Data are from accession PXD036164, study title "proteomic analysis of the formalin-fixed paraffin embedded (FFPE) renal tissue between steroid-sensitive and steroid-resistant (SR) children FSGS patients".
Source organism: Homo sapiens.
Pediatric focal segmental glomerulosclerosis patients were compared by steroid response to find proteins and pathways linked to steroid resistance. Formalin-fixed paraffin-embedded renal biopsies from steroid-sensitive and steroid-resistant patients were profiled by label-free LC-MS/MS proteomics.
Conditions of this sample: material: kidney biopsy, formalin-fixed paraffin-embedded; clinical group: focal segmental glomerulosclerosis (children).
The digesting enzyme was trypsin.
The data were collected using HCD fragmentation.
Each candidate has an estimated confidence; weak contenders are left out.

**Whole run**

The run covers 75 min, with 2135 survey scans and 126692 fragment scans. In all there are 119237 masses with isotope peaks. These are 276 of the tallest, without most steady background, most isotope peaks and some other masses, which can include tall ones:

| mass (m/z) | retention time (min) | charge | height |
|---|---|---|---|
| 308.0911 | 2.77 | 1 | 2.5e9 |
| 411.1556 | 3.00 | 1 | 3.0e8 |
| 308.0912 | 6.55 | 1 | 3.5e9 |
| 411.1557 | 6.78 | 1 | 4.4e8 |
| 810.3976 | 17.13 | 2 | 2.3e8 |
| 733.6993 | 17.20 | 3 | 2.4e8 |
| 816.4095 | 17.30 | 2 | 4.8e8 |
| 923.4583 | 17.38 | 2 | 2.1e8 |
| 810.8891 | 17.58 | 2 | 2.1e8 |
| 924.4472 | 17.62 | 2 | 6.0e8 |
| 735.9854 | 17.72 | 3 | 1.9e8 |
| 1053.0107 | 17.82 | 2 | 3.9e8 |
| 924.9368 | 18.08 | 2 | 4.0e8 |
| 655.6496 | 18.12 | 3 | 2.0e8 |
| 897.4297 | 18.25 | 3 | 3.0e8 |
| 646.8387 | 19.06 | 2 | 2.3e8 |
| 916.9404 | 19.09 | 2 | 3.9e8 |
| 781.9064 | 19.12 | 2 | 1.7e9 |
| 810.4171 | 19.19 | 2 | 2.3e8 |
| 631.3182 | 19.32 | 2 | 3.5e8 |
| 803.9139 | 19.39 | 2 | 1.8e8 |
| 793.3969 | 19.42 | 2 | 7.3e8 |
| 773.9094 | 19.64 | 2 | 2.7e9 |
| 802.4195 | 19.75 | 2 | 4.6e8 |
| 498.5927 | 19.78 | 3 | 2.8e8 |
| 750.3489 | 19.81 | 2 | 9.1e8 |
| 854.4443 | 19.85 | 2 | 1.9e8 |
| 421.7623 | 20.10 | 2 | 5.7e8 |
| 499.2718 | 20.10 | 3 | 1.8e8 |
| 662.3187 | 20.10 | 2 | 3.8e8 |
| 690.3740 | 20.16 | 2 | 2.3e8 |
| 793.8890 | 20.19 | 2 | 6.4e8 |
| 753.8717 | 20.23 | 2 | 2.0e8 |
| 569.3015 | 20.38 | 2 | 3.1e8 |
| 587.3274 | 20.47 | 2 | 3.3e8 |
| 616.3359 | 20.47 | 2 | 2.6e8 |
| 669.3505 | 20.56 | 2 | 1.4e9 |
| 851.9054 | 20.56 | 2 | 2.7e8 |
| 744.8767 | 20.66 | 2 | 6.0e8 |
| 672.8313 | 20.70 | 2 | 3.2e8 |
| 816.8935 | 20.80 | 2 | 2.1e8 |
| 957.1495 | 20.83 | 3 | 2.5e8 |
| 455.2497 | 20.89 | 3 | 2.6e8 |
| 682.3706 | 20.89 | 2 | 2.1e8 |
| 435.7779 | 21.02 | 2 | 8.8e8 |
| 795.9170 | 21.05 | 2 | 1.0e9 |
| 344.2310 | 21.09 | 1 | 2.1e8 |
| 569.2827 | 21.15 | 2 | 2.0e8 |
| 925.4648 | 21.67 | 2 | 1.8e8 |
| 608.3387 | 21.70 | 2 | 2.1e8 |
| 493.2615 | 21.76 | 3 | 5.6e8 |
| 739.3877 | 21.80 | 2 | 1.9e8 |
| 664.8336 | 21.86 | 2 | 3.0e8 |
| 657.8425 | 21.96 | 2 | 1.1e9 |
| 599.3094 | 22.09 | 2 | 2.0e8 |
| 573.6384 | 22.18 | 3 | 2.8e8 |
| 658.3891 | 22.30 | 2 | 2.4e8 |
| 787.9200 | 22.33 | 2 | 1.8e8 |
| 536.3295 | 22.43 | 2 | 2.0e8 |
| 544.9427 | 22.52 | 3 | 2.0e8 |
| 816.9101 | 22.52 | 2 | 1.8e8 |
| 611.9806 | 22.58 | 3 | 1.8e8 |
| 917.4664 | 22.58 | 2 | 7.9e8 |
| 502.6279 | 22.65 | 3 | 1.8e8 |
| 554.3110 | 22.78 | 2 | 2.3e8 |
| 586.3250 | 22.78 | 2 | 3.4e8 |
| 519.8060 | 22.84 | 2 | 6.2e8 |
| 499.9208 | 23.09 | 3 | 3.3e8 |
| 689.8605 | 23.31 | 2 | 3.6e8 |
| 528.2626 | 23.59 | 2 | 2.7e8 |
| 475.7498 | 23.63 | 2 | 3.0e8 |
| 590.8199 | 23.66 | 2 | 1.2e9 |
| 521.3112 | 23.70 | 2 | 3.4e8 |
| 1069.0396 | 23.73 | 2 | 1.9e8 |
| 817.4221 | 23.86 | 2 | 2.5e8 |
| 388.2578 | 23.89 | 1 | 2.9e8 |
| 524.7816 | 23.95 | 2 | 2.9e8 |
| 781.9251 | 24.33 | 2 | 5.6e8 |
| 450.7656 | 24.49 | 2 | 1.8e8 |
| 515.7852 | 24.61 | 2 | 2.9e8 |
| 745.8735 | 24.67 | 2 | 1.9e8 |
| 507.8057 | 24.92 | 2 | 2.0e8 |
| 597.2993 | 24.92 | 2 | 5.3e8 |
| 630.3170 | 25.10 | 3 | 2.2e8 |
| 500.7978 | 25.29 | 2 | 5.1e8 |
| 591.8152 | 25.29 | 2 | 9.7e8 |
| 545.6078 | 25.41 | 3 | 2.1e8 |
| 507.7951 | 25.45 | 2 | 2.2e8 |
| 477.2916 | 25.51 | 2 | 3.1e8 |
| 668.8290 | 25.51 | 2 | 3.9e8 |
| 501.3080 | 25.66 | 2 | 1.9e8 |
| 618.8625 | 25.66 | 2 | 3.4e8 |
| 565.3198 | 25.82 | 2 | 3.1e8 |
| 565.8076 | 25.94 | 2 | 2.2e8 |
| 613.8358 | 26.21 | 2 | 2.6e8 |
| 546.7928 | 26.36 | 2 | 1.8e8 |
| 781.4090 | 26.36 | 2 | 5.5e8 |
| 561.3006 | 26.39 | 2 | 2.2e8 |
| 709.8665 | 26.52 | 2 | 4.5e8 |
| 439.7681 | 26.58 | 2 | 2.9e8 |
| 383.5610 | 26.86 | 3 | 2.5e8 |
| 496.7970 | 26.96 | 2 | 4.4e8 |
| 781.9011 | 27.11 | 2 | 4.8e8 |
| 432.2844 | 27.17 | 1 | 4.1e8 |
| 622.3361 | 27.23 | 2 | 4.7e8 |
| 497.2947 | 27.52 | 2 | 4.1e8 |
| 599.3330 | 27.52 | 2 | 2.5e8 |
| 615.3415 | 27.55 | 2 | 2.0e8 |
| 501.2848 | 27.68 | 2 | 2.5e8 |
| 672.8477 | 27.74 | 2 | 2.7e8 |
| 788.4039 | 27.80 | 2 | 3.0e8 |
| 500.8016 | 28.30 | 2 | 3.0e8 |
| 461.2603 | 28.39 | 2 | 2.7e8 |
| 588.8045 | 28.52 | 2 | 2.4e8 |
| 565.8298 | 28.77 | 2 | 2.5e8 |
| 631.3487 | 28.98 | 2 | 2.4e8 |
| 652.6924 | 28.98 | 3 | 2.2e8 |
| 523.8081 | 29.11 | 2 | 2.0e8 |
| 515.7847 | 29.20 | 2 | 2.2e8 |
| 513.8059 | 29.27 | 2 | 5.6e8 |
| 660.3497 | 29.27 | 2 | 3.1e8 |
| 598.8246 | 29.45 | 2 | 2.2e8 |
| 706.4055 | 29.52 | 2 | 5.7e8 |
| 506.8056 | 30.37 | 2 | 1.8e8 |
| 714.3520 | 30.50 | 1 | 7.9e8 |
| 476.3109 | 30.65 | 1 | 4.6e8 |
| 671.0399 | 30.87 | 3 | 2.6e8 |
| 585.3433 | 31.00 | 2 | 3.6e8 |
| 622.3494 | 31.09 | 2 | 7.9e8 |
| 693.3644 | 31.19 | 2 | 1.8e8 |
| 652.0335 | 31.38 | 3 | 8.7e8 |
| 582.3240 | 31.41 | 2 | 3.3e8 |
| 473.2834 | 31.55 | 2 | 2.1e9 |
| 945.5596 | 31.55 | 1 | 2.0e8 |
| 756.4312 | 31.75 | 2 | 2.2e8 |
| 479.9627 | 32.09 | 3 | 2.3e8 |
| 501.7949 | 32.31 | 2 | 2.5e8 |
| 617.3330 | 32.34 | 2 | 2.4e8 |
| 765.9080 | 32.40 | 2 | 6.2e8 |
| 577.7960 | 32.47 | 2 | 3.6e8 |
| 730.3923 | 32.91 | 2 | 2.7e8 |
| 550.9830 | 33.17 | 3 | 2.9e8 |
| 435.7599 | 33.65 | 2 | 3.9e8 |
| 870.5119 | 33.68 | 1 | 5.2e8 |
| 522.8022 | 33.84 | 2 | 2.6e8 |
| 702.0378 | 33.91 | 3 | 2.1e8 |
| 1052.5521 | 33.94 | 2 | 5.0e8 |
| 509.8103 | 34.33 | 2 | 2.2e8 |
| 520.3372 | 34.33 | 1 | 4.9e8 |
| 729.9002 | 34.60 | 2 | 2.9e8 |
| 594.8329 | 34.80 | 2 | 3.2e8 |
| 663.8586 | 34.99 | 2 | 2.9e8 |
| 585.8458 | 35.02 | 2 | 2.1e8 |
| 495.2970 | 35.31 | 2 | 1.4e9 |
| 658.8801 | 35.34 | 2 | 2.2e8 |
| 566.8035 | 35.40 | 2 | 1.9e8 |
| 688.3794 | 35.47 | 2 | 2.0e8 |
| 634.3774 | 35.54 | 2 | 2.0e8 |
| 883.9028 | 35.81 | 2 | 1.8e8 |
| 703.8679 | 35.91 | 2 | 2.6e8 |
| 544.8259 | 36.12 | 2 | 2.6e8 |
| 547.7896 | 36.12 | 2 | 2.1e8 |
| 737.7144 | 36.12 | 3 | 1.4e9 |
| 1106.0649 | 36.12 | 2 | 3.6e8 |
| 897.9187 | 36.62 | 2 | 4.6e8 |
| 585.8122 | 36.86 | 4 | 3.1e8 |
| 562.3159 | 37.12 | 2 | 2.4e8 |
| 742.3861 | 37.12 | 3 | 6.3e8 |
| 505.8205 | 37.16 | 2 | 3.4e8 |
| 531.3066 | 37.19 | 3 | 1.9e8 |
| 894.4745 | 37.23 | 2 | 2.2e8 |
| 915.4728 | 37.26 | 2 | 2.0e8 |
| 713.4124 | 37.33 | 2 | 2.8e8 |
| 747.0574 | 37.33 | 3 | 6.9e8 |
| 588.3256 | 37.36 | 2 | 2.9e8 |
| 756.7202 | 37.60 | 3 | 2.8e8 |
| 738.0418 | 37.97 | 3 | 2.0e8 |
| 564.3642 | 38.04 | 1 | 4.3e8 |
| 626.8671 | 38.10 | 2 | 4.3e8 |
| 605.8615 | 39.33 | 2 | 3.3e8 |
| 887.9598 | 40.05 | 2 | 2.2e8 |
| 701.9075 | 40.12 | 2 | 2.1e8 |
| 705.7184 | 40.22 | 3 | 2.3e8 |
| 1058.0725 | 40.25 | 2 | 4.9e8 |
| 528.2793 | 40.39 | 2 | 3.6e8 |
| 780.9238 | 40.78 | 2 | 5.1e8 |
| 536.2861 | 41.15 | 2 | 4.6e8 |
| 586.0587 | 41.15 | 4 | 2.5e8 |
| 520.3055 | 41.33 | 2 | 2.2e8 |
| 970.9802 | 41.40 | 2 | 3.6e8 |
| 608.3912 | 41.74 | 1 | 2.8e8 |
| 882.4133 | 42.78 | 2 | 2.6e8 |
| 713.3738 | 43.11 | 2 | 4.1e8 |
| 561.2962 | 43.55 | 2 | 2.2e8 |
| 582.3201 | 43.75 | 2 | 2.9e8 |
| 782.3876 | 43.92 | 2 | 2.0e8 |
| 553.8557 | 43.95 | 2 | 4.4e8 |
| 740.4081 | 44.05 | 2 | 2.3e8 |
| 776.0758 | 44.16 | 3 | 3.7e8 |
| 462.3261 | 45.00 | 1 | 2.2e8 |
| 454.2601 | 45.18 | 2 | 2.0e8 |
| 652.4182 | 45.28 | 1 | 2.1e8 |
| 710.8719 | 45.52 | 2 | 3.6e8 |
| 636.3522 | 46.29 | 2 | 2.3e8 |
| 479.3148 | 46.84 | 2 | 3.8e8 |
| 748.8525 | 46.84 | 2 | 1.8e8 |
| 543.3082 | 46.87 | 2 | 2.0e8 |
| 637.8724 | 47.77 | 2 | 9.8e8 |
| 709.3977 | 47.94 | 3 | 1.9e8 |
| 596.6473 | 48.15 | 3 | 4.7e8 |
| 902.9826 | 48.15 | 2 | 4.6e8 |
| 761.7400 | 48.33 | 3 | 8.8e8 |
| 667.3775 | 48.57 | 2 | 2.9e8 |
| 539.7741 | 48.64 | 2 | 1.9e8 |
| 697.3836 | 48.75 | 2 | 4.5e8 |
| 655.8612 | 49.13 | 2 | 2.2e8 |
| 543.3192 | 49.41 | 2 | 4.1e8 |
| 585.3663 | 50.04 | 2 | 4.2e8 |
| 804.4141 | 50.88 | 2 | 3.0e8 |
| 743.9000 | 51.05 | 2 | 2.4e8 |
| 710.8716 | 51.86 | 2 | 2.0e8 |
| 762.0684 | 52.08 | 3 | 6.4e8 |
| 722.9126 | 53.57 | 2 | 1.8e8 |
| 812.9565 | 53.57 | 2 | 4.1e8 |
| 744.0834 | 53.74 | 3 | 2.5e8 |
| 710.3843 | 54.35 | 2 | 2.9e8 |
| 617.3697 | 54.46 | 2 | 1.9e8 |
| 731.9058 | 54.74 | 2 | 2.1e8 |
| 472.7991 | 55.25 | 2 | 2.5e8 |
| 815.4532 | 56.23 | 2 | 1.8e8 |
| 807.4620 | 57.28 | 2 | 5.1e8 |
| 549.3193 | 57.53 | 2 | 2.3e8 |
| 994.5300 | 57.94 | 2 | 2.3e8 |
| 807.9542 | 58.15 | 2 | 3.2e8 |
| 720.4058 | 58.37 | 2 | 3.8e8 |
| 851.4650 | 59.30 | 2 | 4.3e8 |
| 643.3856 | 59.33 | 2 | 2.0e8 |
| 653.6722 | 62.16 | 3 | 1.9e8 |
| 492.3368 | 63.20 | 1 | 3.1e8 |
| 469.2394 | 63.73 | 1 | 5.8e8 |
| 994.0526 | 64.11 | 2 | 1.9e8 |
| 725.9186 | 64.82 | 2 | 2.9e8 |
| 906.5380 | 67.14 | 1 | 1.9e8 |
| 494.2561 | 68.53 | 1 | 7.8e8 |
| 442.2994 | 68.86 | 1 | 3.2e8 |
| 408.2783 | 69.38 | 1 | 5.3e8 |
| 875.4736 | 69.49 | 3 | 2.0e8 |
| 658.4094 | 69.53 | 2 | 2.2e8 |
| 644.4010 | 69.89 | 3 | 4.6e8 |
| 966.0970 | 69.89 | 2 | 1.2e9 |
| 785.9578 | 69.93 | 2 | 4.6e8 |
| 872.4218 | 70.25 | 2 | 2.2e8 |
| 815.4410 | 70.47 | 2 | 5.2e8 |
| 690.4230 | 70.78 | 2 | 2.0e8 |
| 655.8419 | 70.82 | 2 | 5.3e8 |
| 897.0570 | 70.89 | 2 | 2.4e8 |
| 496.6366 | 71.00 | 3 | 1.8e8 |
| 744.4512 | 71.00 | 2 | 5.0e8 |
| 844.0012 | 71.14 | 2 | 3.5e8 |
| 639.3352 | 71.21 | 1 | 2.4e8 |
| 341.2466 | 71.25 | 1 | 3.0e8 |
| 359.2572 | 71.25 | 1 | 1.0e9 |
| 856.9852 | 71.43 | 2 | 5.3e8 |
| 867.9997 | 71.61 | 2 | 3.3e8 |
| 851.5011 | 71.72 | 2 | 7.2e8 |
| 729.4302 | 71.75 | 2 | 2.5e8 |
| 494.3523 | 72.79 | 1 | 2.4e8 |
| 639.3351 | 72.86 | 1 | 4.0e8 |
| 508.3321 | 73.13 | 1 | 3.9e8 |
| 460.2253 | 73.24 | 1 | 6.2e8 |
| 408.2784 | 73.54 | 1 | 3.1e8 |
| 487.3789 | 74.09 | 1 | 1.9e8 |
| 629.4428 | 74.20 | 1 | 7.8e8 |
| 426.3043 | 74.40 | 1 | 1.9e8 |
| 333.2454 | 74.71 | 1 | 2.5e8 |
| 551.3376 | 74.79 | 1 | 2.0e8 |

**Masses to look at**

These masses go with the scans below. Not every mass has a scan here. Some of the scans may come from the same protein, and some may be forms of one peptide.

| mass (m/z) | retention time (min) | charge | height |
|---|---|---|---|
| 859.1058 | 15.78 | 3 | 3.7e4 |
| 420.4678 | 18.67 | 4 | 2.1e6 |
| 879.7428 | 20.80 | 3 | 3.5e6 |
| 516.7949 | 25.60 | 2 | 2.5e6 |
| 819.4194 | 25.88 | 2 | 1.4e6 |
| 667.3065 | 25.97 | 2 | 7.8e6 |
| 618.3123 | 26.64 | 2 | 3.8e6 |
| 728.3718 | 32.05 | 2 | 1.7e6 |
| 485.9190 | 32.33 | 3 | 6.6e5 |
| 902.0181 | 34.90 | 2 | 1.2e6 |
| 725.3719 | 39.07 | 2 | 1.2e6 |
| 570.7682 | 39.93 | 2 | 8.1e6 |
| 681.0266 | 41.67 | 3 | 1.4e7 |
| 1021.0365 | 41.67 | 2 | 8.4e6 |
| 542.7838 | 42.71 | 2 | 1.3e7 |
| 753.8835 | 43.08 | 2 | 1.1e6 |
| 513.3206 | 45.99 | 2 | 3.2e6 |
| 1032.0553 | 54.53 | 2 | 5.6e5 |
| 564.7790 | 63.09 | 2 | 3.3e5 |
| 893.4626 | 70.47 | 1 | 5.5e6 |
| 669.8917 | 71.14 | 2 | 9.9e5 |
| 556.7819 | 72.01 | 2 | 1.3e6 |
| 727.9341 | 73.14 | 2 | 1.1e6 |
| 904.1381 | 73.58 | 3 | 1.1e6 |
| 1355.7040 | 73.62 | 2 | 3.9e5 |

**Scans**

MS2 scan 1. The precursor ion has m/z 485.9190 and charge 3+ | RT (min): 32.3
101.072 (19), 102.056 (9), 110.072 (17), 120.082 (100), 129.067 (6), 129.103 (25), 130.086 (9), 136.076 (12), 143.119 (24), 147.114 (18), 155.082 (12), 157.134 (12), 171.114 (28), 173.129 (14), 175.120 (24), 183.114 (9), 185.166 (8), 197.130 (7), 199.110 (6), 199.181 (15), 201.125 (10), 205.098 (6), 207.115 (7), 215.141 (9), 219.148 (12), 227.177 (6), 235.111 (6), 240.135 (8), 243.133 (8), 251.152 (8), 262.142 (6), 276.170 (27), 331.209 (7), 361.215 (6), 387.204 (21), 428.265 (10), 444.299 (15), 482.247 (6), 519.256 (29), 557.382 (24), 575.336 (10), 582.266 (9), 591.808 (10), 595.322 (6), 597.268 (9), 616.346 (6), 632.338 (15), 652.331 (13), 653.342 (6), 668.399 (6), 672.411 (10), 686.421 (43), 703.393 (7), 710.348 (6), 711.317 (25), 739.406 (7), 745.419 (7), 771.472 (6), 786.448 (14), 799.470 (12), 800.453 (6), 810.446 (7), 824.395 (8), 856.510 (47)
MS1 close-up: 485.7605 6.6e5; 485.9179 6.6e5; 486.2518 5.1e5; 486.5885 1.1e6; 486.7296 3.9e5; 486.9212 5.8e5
Peak assignments:
175.120	y1 +R
276.170	y2 +T
519.256	y5 +GAD
632.338	y6 +L
745.419	y7 +I
251.152	b2 +HL
582.266	b5 +EMA
711.317	b6 +E
824.395	b7 +I
102.056	E immonium
110.072	H immonium
First choice: HLEMAEILGADTR (0.99)
Protein: Hydroxyacid-oxoacid transhydrogenase, mitochondrial (ADHFE1, Q8IWW8)

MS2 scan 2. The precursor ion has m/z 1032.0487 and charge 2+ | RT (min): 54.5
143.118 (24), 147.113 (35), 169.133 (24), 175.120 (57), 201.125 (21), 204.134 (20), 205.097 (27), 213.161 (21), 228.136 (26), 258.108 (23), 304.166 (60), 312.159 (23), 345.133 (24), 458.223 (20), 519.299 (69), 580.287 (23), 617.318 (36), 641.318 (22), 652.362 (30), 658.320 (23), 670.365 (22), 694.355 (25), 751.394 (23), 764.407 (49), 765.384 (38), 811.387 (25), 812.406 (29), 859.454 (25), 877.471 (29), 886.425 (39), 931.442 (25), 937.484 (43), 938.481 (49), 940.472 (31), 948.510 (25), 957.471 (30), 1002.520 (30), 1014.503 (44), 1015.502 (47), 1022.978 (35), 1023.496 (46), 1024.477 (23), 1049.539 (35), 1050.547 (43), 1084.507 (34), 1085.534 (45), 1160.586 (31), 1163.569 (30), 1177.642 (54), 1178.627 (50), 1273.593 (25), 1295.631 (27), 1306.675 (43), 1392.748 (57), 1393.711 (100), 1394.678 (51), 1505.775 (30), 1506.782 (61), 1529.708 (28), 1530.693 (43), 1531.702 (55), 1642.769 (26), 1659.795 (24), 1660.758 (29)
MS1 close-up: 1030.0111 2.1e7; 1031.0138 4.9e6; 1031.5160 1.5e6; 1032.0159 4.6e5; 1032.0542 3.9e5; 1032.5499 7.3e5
Peak assignments:
175.120	y1 +R
304.166	y2 +E
617.318	y5 +AEI
764.407	y6 +F
877.471	y7 +L
948.510	y8 +A
1177.642	y10 +QT
1306.675	y11 +Q[Deamidated]
1393.711	y12 +S
1506.782	y13 +L
213.161	b2 +VL
670.365	b6
1014.503	b9 +SQ[Deamidated]Q
859.454	y7-H2O
1160.586	y10-NH3
652.362	b6-H2O
1015.502	b9 isotope
First choice: VLSEQLSQ[Deamidated]QTALFAEIER (0.40); or VLSEQLSQQ[Deamidated]TALFAEIER (0.25); or something unlisted (0.35)
The peaks do not settle the modification site.
Protein: Microtubule-actin cross-linking factor 1, isoforms 1/2/3/4/5 (MACF1, Q9UPN3), if the peptide is right

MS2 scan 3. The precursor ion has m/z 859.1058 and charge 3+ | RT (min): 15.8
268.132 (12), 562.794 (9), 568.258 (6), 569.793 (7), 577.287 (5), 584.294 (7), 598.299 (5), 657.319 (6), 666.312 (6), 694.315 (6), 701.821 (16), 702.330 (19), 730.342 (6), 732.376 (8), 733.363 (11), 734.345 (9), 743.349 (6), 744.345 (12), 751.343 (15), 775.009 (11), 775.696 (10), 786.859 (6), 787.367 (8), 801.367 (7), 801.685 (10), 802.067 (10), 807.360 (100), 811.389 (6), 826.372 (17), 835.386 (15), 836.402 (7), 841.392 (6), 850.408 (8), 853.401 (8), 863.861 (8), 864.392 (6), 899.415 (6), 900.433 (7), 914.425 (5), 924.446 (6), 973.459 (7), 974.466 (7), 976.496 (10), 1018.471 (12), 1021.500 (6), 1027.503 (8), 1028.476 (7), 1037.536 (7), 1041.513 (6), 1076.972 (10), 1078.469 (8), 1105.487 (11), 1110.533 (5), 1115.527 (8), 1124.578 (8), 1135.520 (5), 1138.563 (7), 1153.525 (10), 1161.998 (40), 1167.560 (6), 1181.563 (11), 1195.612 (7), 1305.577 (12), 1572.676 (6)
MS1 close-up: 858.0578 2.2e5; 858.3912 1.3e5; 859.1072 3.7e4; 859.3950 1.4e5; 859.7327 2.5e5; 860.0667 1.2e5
Peak assignments: nothing assigned
First choice: no reliable match

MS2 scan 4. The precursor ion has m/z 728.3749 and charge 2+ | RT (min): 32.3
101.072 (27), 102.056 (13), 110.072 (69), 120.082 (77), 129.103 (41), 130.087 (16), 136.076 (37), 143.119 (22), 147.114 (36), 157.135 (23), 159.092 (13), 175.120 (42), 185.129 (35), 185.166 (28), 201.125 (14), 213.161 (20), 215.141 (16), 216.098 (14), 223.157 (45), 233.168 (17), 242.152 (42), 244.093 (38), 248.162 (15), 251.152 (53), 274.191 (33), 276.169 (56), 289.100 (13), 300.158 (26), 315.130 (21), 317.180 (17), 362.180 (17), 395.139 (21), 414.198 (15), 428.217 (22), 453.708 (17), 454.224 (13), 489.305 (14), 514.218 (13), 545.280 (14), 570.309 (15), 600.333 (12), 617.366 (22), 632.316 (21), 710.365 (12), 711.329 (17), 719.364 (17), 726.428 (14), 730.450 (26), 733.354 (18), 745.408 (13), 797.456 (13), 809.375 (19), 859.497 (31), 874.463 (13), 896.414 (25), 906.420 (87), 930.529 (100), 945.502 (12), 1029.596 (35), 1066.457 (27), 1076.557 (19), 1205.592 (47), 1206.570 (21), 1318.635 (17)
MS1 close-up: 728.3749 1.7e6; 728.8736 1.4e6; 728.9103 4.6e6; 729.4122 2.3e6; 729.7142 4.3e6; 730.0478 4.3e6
Same neutral mass as scan 1, at another charge and at about the same time. Shared peaks include that scan's b2, b6, y1 and y2.
Peak assignments:
175.120	y1 +R
276.169	y2 +T
874.463	y8
945.502	y9 +A
1076.557	y10 +M
1205.592	y11 +E
251.152	b2 +HL
711.329	b6
362.180	b3-H2O
632.316	b12-H2O++
223.157	a2
719.364	precursor-H2O++
242.152	LGA internal
244.093	GAD internal
102.056	E immonium
110.072	H immonium
First choice: HLEMAEILGADTR (0.99)
Protein: Hydroxyacid-oxoacid transhydrogenase, mitochondrial (ADHFE1, Q8IWW8)
Probable co-eluting peptide: LADQVAEIQQLTK, charge 2, m/z 728.91; its peaks: y1 147.114, b2 185.129, y2 248.162, b3 300.158, b4 428.217, y4 489.305, y5 617.366, y6 730.450, y7 859.497, y8 930.529, y9 1029.596

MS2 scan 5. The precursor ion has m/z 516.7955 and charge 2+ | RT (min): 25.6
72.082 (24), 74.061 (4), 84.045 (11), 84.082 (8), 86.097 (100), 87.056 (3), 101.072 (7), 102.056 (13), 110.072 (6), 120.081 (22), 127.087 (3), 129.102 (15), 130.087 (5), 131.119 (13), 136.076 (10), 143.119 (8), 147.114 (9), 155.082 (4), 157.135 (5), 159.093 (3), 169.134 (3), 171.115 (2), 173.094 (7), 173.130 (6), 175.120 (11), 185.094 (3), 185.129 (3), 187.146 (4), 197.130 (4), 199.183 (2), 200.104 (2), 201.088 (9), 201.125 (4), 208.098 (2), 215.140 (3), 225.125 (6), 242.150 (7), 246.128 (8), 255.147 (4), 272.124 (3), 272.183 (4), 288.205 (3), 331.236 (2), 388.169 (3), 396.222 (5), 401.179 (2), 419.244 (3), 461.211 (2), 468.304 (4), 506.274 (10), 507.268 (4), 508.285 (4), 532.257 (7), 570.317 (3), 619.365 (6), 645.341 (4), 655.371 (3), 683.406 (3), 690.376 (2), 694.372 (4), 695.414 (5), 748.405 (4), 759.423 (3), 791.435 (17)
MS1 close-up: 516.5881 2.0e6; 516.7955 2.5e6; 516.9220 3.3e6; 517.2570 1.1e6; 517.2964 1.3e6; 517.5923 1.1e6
Peak assignments:
147.114	y1 +K
331.236	y3 +AL
694.372	y6 +SFE
791.435	y7 +P
396.222	y7++
242.150	b2 +LQ
129.102	y1-H2O
130.087	y1-NH3
225.125	b2-NH3
508.285	precursor-NH3++
84.045	E-H2O immonium
84.082	K-NH3 immonium
86.097	L/I immonium
101.072	Q immonium
102.056	E immonium
120.081	F immonium
First choice: LQPSFEALK (0.95)
Protein: Microtubule-actin cross-linking factor 1, isoforms 1/2/3/4/5 (MACF1, Q9UPN3)
Probable co-eluting peptide: AEAEAQAEELSFPR, charge 3, m/z 516.59; its peaks: y1 175.120, b2 201.088, b3 272.124, y3 419.244, y4 506.274, y6 748.405

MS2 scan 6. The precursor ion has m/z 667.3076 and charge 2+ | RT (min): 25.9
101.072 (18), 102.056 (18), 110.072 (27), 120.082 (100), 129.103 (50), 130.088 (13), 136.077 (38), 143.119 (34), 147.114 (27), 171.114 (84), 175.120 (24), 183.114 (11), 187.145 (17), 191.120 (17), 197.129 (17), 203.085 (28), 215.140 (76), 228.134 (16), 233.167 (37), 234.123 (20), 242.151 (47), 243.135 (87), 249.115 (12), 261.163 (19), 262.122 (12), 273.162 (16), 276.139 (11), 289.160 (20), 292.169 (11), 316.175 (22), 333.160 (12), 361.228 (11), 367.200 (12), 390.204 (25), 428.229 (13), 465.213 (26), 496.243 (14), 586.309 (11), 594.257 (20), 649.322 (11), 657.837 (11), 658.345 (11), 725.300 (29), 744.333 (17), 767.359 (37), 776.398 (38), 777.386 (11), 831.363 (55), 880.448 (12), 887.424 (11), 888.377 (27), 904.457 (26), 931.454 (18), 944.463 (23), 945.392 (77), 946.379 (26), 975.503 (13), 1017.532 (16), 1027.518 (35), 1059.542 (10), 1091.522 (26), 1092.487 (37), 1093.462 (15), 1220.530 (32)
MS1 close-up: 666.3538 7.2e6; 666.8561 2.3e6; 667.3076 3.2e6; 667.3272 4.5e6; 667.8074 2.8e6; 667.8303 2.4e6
Peak assignments:
147.114	y1 +K
465.213	y4 +C[Carbamidomethyl]SA
594.257	y5 +E
725.300	y6 +M
945.392	y8 +GY
171.114	b2 +IG
242.151	b3 +A
129.103	y1-H2O
130.088	y1-NH3
428.229	b5-H2O
143.119	a2
333.160	GAFG internal
102.056	E immonium
120.082	F immonium
136.077	Y immonium
First choice: IGAFGYMEC[Carbamidomethyl]SAK (0.99)
Protein: Transforming protein RhoA (RHOA, P61586)

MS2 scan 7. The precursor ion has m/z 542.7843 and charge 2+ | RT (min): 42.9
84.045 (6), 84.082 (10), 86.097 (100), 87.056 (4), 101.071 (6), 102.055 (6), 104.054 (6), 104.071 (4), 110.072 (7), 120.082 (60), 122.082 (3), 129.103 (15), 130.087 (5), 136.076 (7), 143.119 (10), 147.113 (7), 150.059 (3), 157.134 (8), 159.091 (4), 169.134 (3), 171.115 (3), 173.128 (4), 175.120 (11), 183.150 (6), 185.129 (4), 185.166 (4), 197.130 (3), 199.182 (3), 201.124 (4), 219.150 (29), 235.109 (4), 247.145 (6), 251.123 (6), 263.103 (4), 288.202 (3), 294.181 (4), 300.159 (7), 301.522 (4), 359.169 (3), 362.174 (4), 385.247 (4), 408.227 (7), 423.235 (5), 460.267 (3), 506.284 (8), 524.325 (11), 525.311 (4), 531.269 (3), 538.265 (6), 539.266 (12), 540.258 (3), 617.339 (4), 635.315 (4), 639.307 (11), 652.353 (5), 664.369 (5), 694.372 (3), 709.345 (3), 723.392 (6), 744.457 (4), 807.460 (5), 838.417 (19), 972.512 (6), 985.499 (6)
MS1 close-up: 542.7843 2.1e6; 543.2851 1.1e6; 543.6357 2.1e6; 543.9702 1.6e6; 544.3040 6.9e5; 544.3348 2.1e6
Peak assignments:
147.113	y1 +K
294.181	y2 +F
408.227	y3 +N
539.266	y4 +M
652.353	y5 +I
723.392	y6 +A
838.417	y7 +D
985.499	y8 +F
247.145	b2 +VF
362.174	b3 +D
129.103	y1-H2O
130.087	y1-NH3
635.315	y5-NH3
219.150	a2
157.134	AI-CO internal
185.129	AI internal
235.109	FD-CO internal
263.103	FD internal
300.159	DAI internal
84.082	K-NH3 immonium
86.097	L/I immonium
87.056	N immonium
104.054	M immonium
120.082	F immonium
First choice: VFDAIMNFK (0.99)
Protein: Elongation factor 2 (EEF2, P13639)

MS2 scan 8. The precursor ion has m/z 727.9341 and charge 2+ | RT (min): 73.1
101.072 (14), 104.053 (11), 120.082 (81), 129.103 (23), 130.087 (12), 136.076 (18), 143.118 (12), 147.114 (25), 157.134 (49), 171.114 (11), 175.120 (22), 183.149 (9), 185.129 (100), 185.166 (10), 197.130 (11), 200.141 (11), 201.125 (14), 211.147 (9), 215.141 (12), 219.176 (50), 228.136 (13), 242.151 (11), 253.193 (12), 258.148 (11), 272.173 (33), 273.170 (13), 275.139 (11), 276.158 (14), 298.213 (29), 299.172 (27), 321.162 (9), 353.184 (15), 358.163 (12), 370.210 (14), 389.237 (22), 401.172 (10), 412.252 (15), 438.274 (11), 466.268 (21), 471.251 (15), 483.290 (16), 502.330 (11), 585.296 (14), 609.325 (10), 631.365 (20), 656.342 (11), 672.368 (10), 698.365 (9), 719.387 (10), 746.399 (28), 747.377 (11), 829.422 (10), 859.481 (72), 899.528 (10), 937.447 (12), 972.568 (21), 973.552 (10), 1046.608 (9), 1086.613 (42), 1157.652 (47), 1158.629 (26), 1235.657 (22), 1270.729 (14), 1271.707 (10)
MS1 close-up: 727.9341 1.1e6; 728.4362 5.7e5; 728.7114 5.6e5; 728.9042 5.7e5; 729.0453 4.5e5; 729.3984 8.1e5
Peak assignments:
147.114	y1 +K
276.158	y2 +E
389.237	y3 +I
502.330	y4 +I
631.365	y5 +E
746.399	y6 +D
859.481	y7 +I
972.568	y8 +I
1086.613	y9 +N
1157.652	y10 +A
1270.729	y11 +I
185.129	b2 +IA
298.213	b3 +I
483.290	b5 +AN
129.103	y1-H2O
130.087	y1-NH3
258.148	y2-H2O
466.268	b5-NH3
157.134	a2
200.141	NI-CO internal
228.136	NI internal
299.172	IAN internal
358.163	IDE internal
370.210	AIAN internal
471.251	IIDE internal
First choice: IAIANIIDEIIEK (0.99)
Protein: Apolipoprotein B-100 (APOB, P04114)

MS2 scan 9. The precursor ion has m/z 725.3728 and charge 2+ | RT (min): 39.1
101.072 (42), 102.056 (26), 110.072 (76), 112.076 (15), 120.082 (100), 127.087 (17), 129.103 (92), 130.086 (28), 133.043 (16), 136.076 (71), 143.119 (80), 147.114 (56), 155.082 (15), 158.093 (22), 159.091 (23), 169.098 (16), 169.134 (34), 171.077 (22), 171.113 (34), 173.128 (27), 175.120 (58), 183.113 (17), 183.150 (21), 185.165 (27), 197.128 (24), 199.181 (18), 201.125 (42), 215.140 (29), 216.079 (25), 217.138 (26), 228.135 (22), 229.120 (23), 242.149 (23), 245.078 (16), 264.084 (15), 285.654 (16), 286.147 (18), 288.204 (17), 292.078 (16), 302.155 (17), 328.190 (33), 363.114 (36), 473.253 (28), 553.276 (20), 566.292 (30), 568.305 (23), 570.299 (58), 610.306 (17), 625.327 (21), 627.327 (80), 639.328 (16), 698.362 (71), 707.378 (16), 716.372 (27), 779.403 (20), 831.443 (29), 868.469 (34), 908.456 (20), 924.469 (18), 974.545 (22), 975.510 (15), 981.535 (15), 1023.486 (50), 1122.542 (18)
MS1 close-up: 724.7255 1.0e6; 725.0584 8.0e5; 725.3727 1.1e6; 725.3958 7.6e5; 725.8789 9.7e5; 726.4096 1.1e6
Peak assignments:
175.120	y1 +R
288.204	y2 +L
779.403	y6
908.456	y7 +E
1023.486	y8 +D
1122.542	y9 +V
328.190	b3 +VDL
158.093	y1-NH3
716.372	precursor-H2O++
102.056	E immonium
120.082	F immonium
First choice: VDLVDENFTELR (0.99)
Protein: Ubiquitin-conjugating enzyme E2 K (UBE2K, P61086)

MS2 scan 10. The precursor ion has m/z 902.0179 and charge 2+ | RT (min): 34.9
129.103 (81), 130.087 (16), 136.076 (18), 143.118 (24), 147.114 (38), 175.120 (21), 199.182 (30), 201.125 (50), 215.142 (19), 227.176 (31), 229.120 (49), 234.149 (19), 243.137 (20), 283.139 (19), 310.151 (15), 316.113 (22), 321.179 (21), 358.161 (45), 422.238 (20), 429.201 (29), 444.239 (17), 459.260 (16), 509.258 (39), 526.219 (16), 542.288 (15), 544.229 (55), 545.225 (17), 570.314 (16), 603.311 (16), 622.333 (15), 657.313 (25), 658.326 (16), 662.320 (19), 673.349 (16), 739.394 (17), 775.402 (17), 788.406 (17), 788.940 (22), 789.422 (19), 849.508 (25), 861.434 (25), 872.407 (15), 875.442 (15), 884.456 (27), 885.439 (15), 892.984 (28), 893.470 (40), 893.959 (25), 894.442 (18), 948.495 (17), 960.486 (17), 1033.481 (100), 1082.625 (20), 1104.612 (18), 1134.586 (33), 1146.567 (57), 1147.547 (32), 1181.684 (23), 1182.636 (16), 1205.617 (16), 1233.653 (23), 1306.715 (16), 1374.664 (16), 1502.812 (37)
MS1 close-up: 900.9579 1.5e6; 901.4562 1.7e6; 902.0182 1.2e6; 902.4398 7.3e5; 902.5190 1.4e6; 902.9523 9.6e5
Peak assignments:
147.114	y1 +K
234.149	y2 +S
321.179	y3 +S
509.258	y5 +ST
622.333	y6 +I
739.394	y13++
788.940	y14++ +V
227.176	b2 +II
570.314	b5 +VDE
1082.625	b9
1181.684	b10 +V
129.103	y1-H2O
130.087	y1-NH3
960.486	y9-H2O
199.182	a2
First choice: IIVDELK[Methyl]QEVISTSSK (0.60); or IIVDELKQE[Methyl]VISTSSK (0.25); or something unlisted (0.15)
The peaks do not settle the modification site.
Protein: Small ribosomal subunit protein RACK1 (RACK1, P63244)

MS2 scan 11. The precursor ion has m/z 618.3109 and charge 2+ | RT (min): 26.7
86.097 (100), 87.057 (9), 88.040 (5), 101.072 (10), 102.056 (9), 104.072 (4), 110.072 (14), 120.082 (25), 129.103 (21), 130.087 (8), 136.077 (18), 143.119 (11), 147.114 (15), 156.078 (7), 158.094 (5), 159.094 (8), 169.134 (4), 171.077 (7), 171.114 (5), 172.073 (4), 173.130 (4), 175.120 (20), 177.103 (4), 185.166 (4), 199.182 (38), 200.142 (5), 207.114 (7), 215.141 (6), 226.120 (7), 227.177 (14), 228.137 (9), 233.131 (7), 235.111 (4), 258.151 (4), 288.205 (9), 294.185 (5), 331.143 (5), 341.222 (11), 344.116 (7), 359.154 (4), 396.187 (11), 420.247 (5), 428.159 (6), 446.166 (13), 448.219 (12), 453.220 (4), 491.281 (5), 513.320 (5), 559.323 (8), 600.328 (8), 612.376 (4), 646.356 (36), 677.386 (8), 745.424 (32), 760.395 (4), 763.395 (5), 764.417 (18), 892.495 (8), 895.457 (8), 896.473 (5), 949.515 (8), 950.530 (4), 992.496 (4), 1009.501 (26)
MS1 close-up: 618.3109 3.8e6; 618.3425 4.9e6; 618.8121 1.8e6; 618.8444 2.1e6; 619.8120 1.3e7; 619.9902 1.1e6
Peak assignments:
175.120	y1 +R
288.205	y2 +L
559.323	y5 +AAE
646.356	y6 +S
745.424	y7 +V
892.495	y8 +F
949.515	y9 +G
158.094	y1-NH3
88.040	a1
86.097	L/I immonium
87.057	N immonium
102.056	E immonium
120.082	F immonium
First choice: DGNGFVSAAELR (0.99)
Protein: Calmodulin-like protein 3 (CALML3, P27482)

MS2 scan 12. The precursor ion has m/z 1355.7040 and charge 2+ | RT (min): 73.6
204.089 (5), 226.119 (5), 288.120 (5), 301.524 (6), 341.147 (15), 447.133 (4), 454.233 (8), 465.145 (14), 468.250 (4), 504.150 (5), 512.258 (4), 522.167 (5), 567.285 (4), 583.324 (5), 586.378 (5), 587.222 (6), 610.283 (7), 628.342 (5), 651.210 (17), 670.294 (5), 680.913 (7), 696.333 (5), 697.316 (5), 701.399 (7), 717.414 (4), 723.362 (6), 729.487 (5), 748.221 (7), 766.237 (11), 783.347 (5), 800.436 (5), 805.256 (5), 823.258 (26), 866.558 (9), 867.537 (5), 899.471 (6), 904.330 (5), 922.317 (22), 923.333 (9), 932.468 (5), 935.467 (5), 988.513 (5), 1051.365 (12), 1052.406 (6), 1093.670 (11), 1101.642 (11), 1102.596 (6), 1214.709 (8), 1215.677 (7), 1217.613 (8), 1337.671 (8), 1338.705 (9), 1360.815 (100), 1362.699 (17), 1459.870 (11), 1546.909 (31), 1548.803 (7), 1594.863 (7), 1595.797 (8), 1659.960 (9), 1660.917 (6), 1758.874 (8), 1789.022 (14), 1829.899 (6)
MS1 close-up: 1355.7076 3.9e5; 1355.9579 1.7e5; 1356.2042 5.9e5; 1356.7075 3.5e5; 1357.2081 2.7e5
Peak assignments:
729.487	y7
866.558	y8 +H
1093.670	y11 +GAV
1360.815	y14 +PVA
680.913	y14++
1546.909	y16 +SV
465.145	b4
522.167	b5 +G
651.210	b6 +E
766.237	b7 +D
823.258	b8 +G
922.317	b9 +V
1051.365	b10 +E
447.133	b4-H2O
504.150	b5-H2O
748.221	b7-H2O
805.256	b8-H2O
904.330	b9-H2O
288.120	TGE internal
First choice: C[Pyro-carbamidomethyl]GYTGEDGVEISVPVAGAVHLATAILK (0.35); or something unlisted (0.65)
Protein: Aminomethyltransferase, mitochondrial (AMT, P48728), if the peptide is right

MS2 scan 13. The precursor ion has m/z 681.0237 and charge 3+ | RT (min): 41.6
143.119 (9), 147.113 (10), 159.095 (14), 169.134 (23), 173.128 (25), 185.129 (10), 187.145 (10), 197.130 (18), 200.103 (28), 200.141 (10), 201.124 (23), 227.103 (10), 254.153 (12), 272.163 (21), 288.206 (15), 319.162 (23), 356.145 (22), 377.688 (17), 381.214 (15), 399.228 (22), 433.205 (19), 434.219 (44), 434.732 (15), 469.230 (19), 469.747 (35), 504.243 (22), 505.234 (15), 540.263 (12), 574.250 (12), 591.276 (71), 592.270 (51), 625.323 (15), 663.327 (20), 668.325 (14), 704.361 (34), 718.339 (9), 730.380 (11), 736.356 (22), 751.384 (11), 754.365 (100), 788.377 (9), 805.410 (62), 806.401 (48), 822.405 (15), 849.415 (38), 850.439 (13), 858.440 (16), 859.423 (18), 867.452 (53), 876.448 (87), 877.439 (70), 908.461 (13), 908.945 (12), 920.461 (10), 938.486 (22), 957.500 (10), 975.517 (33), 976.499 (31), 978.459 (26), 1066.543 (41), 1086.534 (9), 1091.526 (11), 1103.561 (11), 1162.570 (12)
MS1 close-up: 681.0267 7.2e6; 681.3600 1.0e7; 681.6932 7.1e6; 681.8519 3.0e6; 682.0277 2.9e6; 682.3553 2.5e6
Peak assignments:
147.113	y1 +K
319.162	y3 +GD
433.205	y4 +N
504.243	y5 +A
591.276	y6 +S
704.361	y7 +I
805.410	y8 +T
876.448	y9 +A
975.517	y10 +V
1103.561	y11 +Q
197.130	b2 +PV
399.228	b4 +TT
625.323	b6 +PE
754.365	b7 +E
867.452	b8 +I
938.486	b9 +A
1066.543	b10 +Q
574.250	y6-NH3
788.377	y8-NH3
858.440	y9-H2O
859.423	y9-NH3
957.500	y10-H2O
1086.534	y11-NH3
381.214	b4-H2O
736.356	b7-H2O
169.134	a2
173.128	VT-CO internal
185.129	IA internal
200.103	AQ internal
201.124	VT internal
227.103	PE internal
254.153	VAT-H2O internal
272.163	VAT internal
356.145	PEE internal
469.230	PEEI internal
668.325	PEEIAQ internal
First choice: PVTTPEEIAQVATISANGDK (0.90)
Protein: 60 kDa heat shock protein, mitochondrial (HSPD1, P10809)

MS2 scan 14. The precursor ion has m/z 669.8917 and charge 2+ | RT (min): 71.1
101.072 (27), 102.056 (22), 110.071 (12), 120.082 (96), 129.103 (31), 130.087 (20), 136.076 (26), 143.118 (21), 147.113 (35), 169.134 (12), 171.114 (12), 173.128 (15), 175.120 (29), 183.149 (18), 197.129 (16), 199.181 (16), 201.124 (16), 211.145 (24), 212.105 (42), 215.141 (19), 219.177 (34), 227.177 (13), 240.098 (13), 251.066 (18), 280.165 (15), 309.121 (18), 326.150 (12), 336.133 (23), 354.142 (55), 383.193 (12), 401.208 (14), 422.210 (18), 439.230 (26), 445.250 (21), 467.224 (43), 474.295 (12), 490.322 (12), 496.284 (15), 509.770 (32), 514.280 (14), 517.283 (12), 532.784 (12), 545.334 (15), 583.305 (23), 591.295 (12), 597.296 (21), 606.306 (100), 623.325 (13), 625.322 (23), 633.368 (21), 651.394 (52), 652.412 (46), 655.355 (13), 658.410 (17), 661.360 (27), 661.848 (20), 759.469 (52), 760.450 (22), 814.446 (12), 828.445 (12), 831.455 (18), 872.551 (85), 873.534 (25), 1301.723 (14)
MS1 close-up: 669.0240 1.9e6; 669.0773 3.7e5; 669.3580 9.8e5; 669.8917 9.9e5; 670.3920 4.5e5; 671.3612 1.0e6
Peak assignments:
147.113	y1 +K
474.295	y4 +DIV
545.334	y5 +A
658.410	y6 +L
759.469	y7 +T
872.551	y8 +I
240.098	b3 +[Formyl]-GGP
354.142	b4 +N
467.224	b5 +I
129.103	y1-H2O
130.087	y1-NH3
336.133	b4-H2O
212.105	a3
439.230	a5
661.360	precursor-NH3++
First choice: [Formyl]-GGPNIITLADIVK (0.85); or something unlisted (0.15)
Protein: Casein kinase II subunit alpha (CSNK2A1, P68400) (or a close relative)

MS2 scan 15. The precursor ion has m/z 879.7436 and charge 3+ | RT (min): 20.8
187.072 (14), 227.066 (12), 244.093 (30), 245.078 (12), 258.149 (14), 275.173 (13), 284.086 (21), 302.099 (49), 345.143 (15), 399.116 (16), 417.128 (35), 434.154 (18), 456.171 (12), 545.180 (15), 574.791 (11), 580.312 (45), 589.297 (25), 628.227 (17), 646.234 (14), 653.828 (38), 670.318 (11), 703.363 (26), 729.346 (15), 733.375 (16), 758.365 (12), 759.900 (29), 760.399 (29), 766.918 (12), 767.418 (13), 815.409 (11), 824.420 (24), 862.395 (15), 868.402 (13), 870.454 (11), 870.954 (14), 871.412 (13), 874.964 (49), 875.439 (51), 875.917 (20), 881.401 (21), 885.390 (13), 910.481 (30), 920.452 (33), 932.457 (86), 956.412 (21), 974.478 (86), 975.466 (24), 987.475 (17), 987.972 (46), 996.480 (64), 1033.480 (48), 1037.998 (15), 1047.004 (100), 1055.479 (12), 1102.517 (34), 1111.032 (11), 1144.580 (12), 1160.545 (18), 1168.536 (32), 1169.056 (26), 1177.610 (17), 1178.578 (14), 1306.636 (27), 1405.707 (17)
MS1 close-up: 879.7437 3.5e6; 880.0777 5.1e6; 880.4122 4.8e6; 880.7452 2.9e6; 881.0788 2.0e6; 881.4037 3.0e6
Peak assignments:
275.173	y2 +QK
580.312	y5 +GTF
920.452	y9
1177.610	y11 +TR
589.297	y11++
1306.636	y12 +E
653.828	y12++
1405.707	y13 +V
703.363	y13++
759.900	y14++ +L
824.420	y15++ +E
932.457	y17++ +DT
996.480	y18++ +Q
1047.004	y19++ +T
1111.032	y20++ +Q
1168.536	y21++ +D
302.099	b3 +DGE
417.128	b4 +D
545.180	b5 +Q
646.234	b6 +T
258.149	y2-NH3
815.409	y15-H2O++
987.475	y18-H2O++
987.972	y18-NH3++
1037.998	y19-H2O++
1102.517	y20-NH3++
284.086	b3-H2O
399.116	b4-H2O
628.227	b6-H2O
187.072	GE internal
227.066	ED-H2O internal
244.093	DQ internal
245.078	ED internal
345.143	DQT internal
760.399	y14++ isotope
First choice: DGEDQTQDTELVETRPAGDGTFQK (0.99)
Protein: HLA class I histocompatibility antigen, A alpha chain (HLA-A, P04439) (or a close relative)

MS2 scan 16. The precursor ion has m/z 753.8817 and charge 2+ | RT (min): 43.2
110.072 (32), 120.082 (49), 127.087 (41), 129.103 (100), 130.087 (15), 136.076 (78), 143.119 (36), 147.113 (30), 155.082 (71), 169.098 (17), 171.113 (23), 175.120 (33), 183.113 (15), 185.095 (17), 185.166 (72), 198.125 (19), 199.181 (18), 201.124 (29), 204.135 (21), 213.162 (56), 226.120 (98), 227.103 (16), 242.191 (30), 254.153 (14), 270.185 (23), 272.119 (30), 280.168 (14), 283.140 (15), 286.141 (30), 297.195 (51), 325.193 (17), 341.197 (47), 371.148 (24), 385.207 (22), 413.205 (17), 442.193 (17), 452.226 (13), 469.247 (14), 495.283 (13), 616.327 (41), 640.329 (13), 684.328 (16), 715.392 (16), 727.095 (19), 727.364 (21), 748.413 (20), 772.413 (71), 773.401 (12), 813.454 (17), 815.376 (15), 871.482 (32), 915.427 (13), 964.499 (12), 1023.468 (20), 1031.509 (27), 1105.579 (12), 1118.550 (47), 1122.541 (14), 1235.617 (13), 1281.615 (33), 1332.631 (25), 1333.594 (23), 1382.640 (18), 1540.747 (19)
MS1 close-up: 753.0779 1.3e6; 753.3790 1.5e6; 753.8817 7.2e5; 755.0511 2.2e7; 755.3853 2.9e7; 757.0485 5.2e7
Peak assignments:
175.120	y1 +R
1023.468	y8
1122.541	y9 +V
1235.617	y10 +L
272.119	b2 +[Carbamidomethyl]-VD
385.207	b3 +L
1332.631	b11
129.103	a1
120.082	F immonium
First choice: [Carbamidomethyl]-VDLVDENFTELR (0.25); or VD[Carbamidomethyl]LVDENFTELR (0.05); or something unlisted (0.70)
The peaks do not settle the modification site.
Protein: Ubiquitin-conjugating enzyme E2 K (UBE2K, P61086), if the peptide is right

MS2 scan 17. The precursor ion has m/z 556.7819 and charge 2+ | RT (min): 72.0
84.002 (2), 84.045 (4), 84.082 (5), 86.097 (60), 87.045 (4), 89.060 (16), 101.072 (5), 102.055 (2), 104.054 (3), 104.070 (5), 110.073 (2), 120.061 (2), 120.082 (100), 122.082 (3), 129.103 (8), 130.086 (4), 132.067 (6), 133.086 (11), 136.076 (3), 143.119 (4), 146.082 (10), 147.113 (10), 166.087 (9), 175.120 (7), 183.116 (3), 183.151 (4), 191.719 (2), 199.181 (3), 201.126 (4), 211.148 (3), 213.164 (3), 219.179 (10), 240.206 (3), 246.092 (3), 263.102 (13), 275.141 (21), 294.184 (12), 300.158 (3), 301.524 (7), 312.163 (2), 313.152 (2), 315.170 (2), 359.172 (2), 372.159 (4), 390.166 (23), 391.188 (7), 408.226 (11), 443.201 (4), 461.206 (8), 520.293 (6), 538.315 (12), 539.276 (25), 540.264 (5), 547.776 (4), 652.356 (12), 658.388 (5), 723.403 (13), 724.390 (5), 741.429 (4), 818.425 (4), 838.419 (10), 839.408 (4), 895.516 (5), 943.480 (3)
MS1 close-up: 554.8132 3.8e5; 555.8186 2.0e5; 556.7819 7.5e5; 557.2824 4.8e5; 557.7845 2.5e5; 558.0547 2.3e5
Against scan 7, the neutral mass is about 28.00 Da heavier. The peaks in common include scan 7's y1, y2, y3, y5 and y7. Moved by the same mass: that scan's b2 to 275.141, b3 to 390.166.
Peak assignments:
147.113	y1 +K
294.184	y2 +F
408.226	y3 +N
652.356	y5 +IM
838.419	y7 +DA
275.141	b2 +[Formyl]-VF
390.166	b3 +D
461.206	b4 +A
129.103	y1-H2O
130.086	y1-NH3
372.159	b3-H2O
443.201	b4-H2O
547.776	precursor-H2O++
246.092	MN internal
263.102	FD internal
300.158	DAI internal
84.082	K-NH3 immonium
86.097	L/I immonium
104.054	M immonium
120.082	F immonium
First choice: [Formyl]-VFDAIMNFK (0.90)
Protein: Elongation factor 2 (EEF2, P13639)

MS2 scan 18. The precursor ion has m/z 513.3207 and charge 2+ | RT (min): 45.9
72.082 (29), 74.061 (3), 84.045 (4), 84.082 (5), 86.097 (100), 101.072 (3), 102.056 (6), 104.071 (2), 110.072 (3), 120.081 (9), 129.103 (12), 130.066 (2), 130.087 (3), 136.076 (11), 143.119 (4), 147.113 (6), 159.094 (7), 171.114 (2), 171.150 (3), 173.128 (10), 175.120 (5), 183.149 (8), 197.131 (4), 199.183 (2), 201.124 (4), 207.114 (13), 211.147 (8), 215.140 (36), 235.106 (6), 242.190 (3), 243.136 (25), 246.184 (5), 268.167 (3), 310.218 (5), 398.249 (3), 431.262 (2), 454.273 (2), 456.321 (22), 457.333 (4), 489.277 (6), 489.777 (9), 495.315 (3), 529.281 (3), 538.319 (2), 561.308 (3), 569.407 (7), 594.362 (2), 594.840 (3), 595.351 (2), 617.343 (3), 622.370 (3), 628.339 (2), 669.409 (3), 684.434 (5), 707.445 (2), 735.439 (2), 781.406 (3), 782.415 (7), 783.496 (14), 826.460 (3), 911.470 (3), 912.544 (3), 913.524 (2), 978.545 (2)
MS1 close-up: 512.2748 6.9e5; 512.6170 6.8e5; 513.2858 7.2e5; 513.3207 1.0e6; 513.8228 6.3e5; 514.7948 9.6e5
Peak assignments:
147.113	y1 +K
246.184	y2 +V
456.321	y4 +PL
569.407	y5 +I
684.434	y6 +D
783.496	y7 +V
912.544	y8 +E
243.136	b2 +LE
129.103	y1-H2O
130.087	y1-NH3
215.140	a2
183.149	IP-CO internal
211.147	IP internal
72.082	V immonium
84.045	E-H2O immonium
84.082	K-NH3 immonium
86.097	L/I immonium
102.056	E immonium
First choice: LEVDIPLVK (0.99)
Protein: Eukaryotic translation initiation factor 4 gamma 2 (EIF4G2, P78344)

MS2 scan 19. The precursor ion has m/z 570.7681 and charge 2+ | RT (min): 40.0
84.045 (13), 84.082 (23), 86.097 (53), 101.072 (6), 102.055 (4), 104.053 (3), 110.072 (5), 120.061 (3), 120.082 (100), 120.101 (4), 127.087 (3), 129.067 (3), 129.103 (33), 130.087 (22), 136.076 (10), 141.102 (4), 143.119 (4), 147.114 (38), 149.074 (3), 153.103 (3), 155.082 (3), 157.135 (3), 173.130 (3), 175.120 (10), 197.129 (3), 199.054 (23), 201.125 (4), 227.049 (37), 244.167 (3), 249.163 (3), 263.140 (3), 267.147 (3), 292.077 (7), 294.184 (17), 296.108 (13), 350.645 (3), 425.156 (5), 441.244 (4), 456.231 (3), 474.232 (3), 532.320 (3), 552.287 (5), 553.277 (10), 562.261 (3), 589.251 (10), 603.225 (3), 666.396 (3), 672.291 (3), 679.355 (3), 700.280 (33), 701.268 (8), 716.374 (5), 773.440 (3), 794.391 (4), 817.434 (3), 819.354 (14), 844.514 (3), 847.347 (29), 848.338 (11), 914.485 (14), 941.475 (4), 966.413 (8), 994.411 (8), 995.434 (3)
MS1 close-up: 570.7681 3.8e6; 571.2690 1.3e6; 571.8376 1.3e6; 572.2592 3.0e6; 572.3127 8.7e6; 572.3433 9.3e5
Peak assignments: nothing assigned
First choice: unidentified

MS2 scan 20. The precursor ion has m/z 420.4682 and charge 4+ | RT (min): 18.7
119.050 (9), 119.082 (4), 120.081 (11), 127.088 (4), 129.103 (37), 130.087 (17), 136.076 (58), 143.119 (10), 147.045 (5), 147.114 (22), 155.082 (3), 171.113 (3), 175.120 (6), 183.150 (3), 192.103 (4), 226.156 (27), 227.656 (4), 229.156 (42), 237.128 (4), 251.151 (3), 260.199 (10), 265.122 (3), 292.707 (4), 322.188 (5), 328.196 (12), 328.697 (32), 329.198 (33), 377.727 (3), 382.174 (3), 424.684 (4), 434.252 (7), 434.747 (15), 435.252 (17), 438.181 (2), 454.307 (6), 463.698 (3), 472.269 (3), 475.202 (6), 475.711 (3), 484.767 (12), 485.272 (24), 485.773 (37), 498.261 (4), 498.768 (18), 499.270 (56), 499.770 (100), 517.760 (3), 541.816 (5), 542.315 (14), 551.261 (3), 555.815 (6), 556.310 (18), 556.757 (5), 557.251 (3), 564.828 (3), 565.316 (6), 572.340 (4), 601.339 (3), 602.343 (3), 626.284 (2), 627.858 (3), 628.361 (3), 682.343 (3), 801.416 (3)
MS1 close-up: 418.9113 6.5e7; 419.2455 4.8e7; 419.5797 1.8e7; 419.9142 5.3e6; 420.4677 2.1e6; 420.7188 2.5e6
Peak assignments:
229.156	y2 +PL
454.307	y4 +PK
227.656	y4++
627.858	y11++
265.122	b2 +YT
463.698	b7++
237.128	a2
136.076	Y immonium
628.361	y11++ isotope
First choice: YTC[Carbamidomethyl]HVQHEGLPKPL (0.30); or something unlisted (0.70)
Protein: HLA class I histocompatibility antigen, A alpha chain (HLA-A, P04439) (or a close relative), if the peptide is right

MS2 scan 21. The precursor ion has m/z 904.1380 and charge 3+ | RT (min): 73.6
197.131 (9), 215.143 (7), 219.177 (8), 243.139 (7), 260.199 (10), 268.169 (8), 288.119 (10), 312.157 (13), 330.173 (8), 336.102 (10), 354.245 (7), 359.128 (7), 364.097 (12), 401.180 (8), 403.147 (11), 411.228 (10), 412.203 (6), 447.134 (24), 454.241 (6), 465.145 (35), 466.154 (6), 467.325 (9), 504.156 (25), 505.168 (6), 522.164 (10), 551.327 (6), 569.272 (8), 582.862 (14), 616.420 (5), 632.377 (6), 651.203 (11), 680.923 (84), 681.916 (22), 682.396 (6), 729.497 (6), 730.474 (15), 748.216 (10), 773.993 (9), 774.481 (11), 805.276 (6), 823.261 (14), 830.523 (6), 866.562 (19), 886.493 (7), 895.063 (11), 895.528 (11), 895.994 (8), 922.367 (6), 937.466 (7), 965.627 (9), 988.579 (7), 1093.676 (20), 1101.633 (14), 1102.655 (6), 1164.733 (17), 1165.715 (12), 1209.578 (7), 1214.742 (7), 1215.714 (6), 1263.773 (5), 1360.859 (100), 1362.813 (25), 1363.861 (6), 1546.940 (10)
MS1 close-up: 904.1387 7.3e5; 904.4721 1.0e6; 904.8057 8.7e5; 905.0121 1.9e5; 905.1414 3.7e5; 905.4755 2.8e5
Peak assignments:
260.199	y2 +LK
729.497	y7
866.562	y8 +H
965.627	y9 +V
1093.676	y11 +GA
1164.733	y12 +A
582.862	y12++
1263.773	y13 +V
1360.859	y14 +P
680.923	y14++
1546.940	y16 +SV
830.523	y17++ +I
364.097	b3 +C[Pyro-carbamidomethyl]GY
465.145	b4 +T
522.164	b5 +G
651.203	b6 +E
823.261	b8 +DG
447.134	b4-H2O
504.156	b5-H2O
748.216	b7-H2O
336.102	a3
197.131	VP internal
268.169	PVA internal
288.119	TGE internal
403.147	TGED internal
First choice: C[Pyro-carbamidomethyl]GYTGEDGVEISVPVAGAVHLATAILK (0.70); or something unlisted (0.30)
Protein: Aminomethyltransferase, mitochondrial (AMT, P48728), if the peptide is right

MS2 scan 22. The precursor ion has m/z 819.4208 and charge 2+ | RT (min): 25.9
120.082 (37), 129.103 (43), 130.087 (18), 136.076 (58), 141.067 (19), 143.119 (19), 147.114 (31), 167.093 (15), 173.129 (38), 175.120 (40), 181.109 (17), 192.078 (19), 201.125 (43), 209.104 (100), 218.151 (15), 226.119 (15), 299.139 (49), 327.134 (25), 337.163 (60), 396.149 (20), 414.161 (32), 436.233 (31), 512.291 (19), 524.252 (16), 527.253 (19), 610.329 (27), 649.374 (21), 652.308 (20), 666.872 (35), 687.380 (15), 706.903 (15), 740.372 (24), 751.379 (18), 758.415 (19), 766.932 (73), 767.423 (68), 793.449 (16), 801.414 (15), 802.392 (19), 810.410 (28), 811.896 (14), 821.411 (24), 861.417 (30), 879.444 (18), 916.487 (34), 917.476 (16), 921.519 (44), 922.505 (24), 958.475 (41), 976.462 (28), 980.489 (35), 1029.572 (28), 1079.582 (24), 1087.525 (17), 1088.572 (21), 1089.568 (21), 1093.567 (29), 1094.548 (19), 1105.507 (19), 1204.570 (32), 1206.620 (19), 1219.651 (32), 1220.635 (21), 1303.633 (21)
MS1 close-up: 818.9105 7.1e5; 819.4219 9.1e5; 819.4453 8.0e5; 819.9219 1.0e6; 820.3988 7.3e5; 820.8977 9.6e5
Peak assignments:
175.120	y1 +R
524.252	y4 +TTM[Oxidation]
652.308	y5 +Q
751.379	y6 +V
879.444	y7 +Q
980.489	y8 +T
1093.567	y9 +L
687.380	y6-CH4SO
861.417	y7-H2O
916.487	y8-CH4SO
1029.572	y9-CH4SO
414.161	b4-H2O
527.253	b5-H2O
810.410	precursor-H2O++
First choice: DNTTLLTQVQTTM[Oxidation]R (0.99)
Protein: Dynactin subunit 2 (DCTN2, Q13561)

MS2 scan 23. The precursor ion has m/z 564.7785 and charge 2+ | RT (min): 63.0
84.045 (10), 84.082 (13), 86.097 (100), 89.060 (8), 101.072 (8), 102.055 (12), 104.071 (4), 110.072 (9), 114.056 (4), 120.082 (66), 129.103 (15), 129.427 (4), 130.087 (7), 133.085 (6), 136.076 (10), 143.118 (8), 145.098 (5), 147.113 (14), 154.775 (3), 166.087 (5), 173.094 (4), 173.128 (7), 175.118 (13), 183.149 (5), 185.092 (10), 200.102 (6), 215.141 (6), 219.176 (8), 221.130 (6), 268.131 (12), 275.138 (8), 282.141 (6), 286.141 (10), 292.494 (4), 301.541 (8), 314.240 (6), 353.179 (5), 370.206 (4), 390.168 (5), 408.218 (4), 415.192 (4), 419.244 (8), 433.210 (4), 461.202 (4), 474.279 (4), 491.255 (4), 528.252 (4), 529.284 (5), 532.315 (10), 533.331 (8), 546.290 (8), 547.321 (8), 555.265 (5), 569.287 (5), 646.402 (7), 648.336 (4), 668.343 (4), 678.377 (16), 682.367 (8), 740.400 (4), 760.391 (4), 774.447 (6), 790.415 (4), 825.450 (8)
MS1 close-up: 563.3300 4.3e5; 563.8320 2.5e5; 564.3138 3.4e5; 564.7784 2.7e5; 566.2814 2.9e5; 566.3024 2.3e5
Against scan 17, this peptide measures about 15.99 Da heavier. Shared peaks include scan 17's b2, b3, b4, y1 and y3. Moved by the same mass: scan 17's y5 to 668.343.
Peak assignments:
147.113	y1 +K
408.218	y3 +NF
555.265	y4 +M[Oxidation]
668.343	y5 +I
275.138	b2 +[Formyl]-VF
390.168	b3 +D
461.202	b4 +A
129.103	y1-H2O
130.087	y1-NH3
433.210	a4
84.082	K-NH3 immonium
86.097	L/I immonium
120.082	F immonium
First choice: [Formyl]-VFDAIM[Oxidation]NFK (0.75); or something unlisted (0.25)
Protein: Elongation factor 2 (EEF2, P13639), if the peptide is right

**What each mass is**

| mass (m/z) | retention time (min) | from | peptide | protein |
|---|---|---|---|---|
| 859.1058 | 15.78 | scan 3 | unassigned | - |
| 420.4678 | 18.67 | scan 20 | YTC[Carbamidomethyl]HVQHEGLPKPL (only a guess) | HLA-A (or a close relative), if the peptide is right |
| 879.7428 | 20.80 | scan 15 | DGEDQTQDTELVETRPAGDGTFQK | HLA-A (or a close relative) |
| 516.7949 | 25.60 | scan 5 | LQPSFEALK | MACF1 |
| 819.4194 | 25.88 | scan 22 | DNTTLLTQVQTTM[Oxidation]R | DCTN2 |
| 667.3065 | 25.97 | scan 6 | IGAFGYMEC[Carbamidomethyl]SAK | RHOA |
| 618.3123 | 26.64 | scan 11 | DGNGFVSAAELR | CALML3 |
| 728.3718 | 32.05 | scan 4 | HLEMAEILGADTR | ADHFE1 |
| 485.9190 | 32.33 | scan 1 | HLEMAEILGADTR | ADHFE1 |
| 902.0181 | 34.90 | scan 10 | IIVDELK[Methyl]QEVISTSSK (site uncertain) | RACK1 |
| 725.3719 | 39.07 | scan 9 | VDLVDENFTELR | UBE2K |
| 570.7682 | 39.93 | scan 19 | unassigned | - |
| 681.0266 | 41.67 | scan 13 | PVTTPEEIAQVATISANGDK | HSPD1 |
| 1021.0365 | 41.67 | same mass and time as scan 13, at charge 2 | PVTTPEEIAQVATISANGDK | HSPD1 |
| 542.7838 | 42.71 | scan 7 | VFDAIMNFK | EEF2 |
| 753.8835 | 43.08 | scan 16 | [Carbamidomethyl]-VDLVDENFTELR (only a guess) | UBE2K, if the peptide is right |
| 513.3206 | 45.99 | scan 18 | LEVDIPLVK | EIF4G2 |
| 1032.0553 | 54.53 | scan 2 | VLSEQLSQ[Deamidated]QTALFAEIER (only a guess) | MACF1, if the peptide is right |
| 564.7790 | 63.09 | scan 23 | [Formyl]-VFDAIM[Oxidation]NFK (uncertain) | EEF2, if the peptide is right |
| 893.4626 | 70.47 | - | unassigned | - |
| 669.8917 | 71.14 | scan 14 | [Formyl]-GGPNIITLADIVK | CSNK2A1 (or a close relative) |
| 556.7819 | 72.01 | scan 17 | [Formyl]-VFDAIMNFK | EEF2 |
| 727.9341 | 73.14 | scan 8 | IAIANIIDEIIEK | APOB |
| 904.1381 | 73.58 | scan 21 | C[Pyro-carbamidomethyl]GYTGEDGVEISVPVAGAVHLATAILK (uncertain) | AMT, if the peptide is right |
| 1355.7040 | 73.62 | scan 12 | C[Pyro-carbamidomethyl]GYTGEDGVEISVPVAGAVHLATAILK (only a guess) | AMT, if the peptide is right |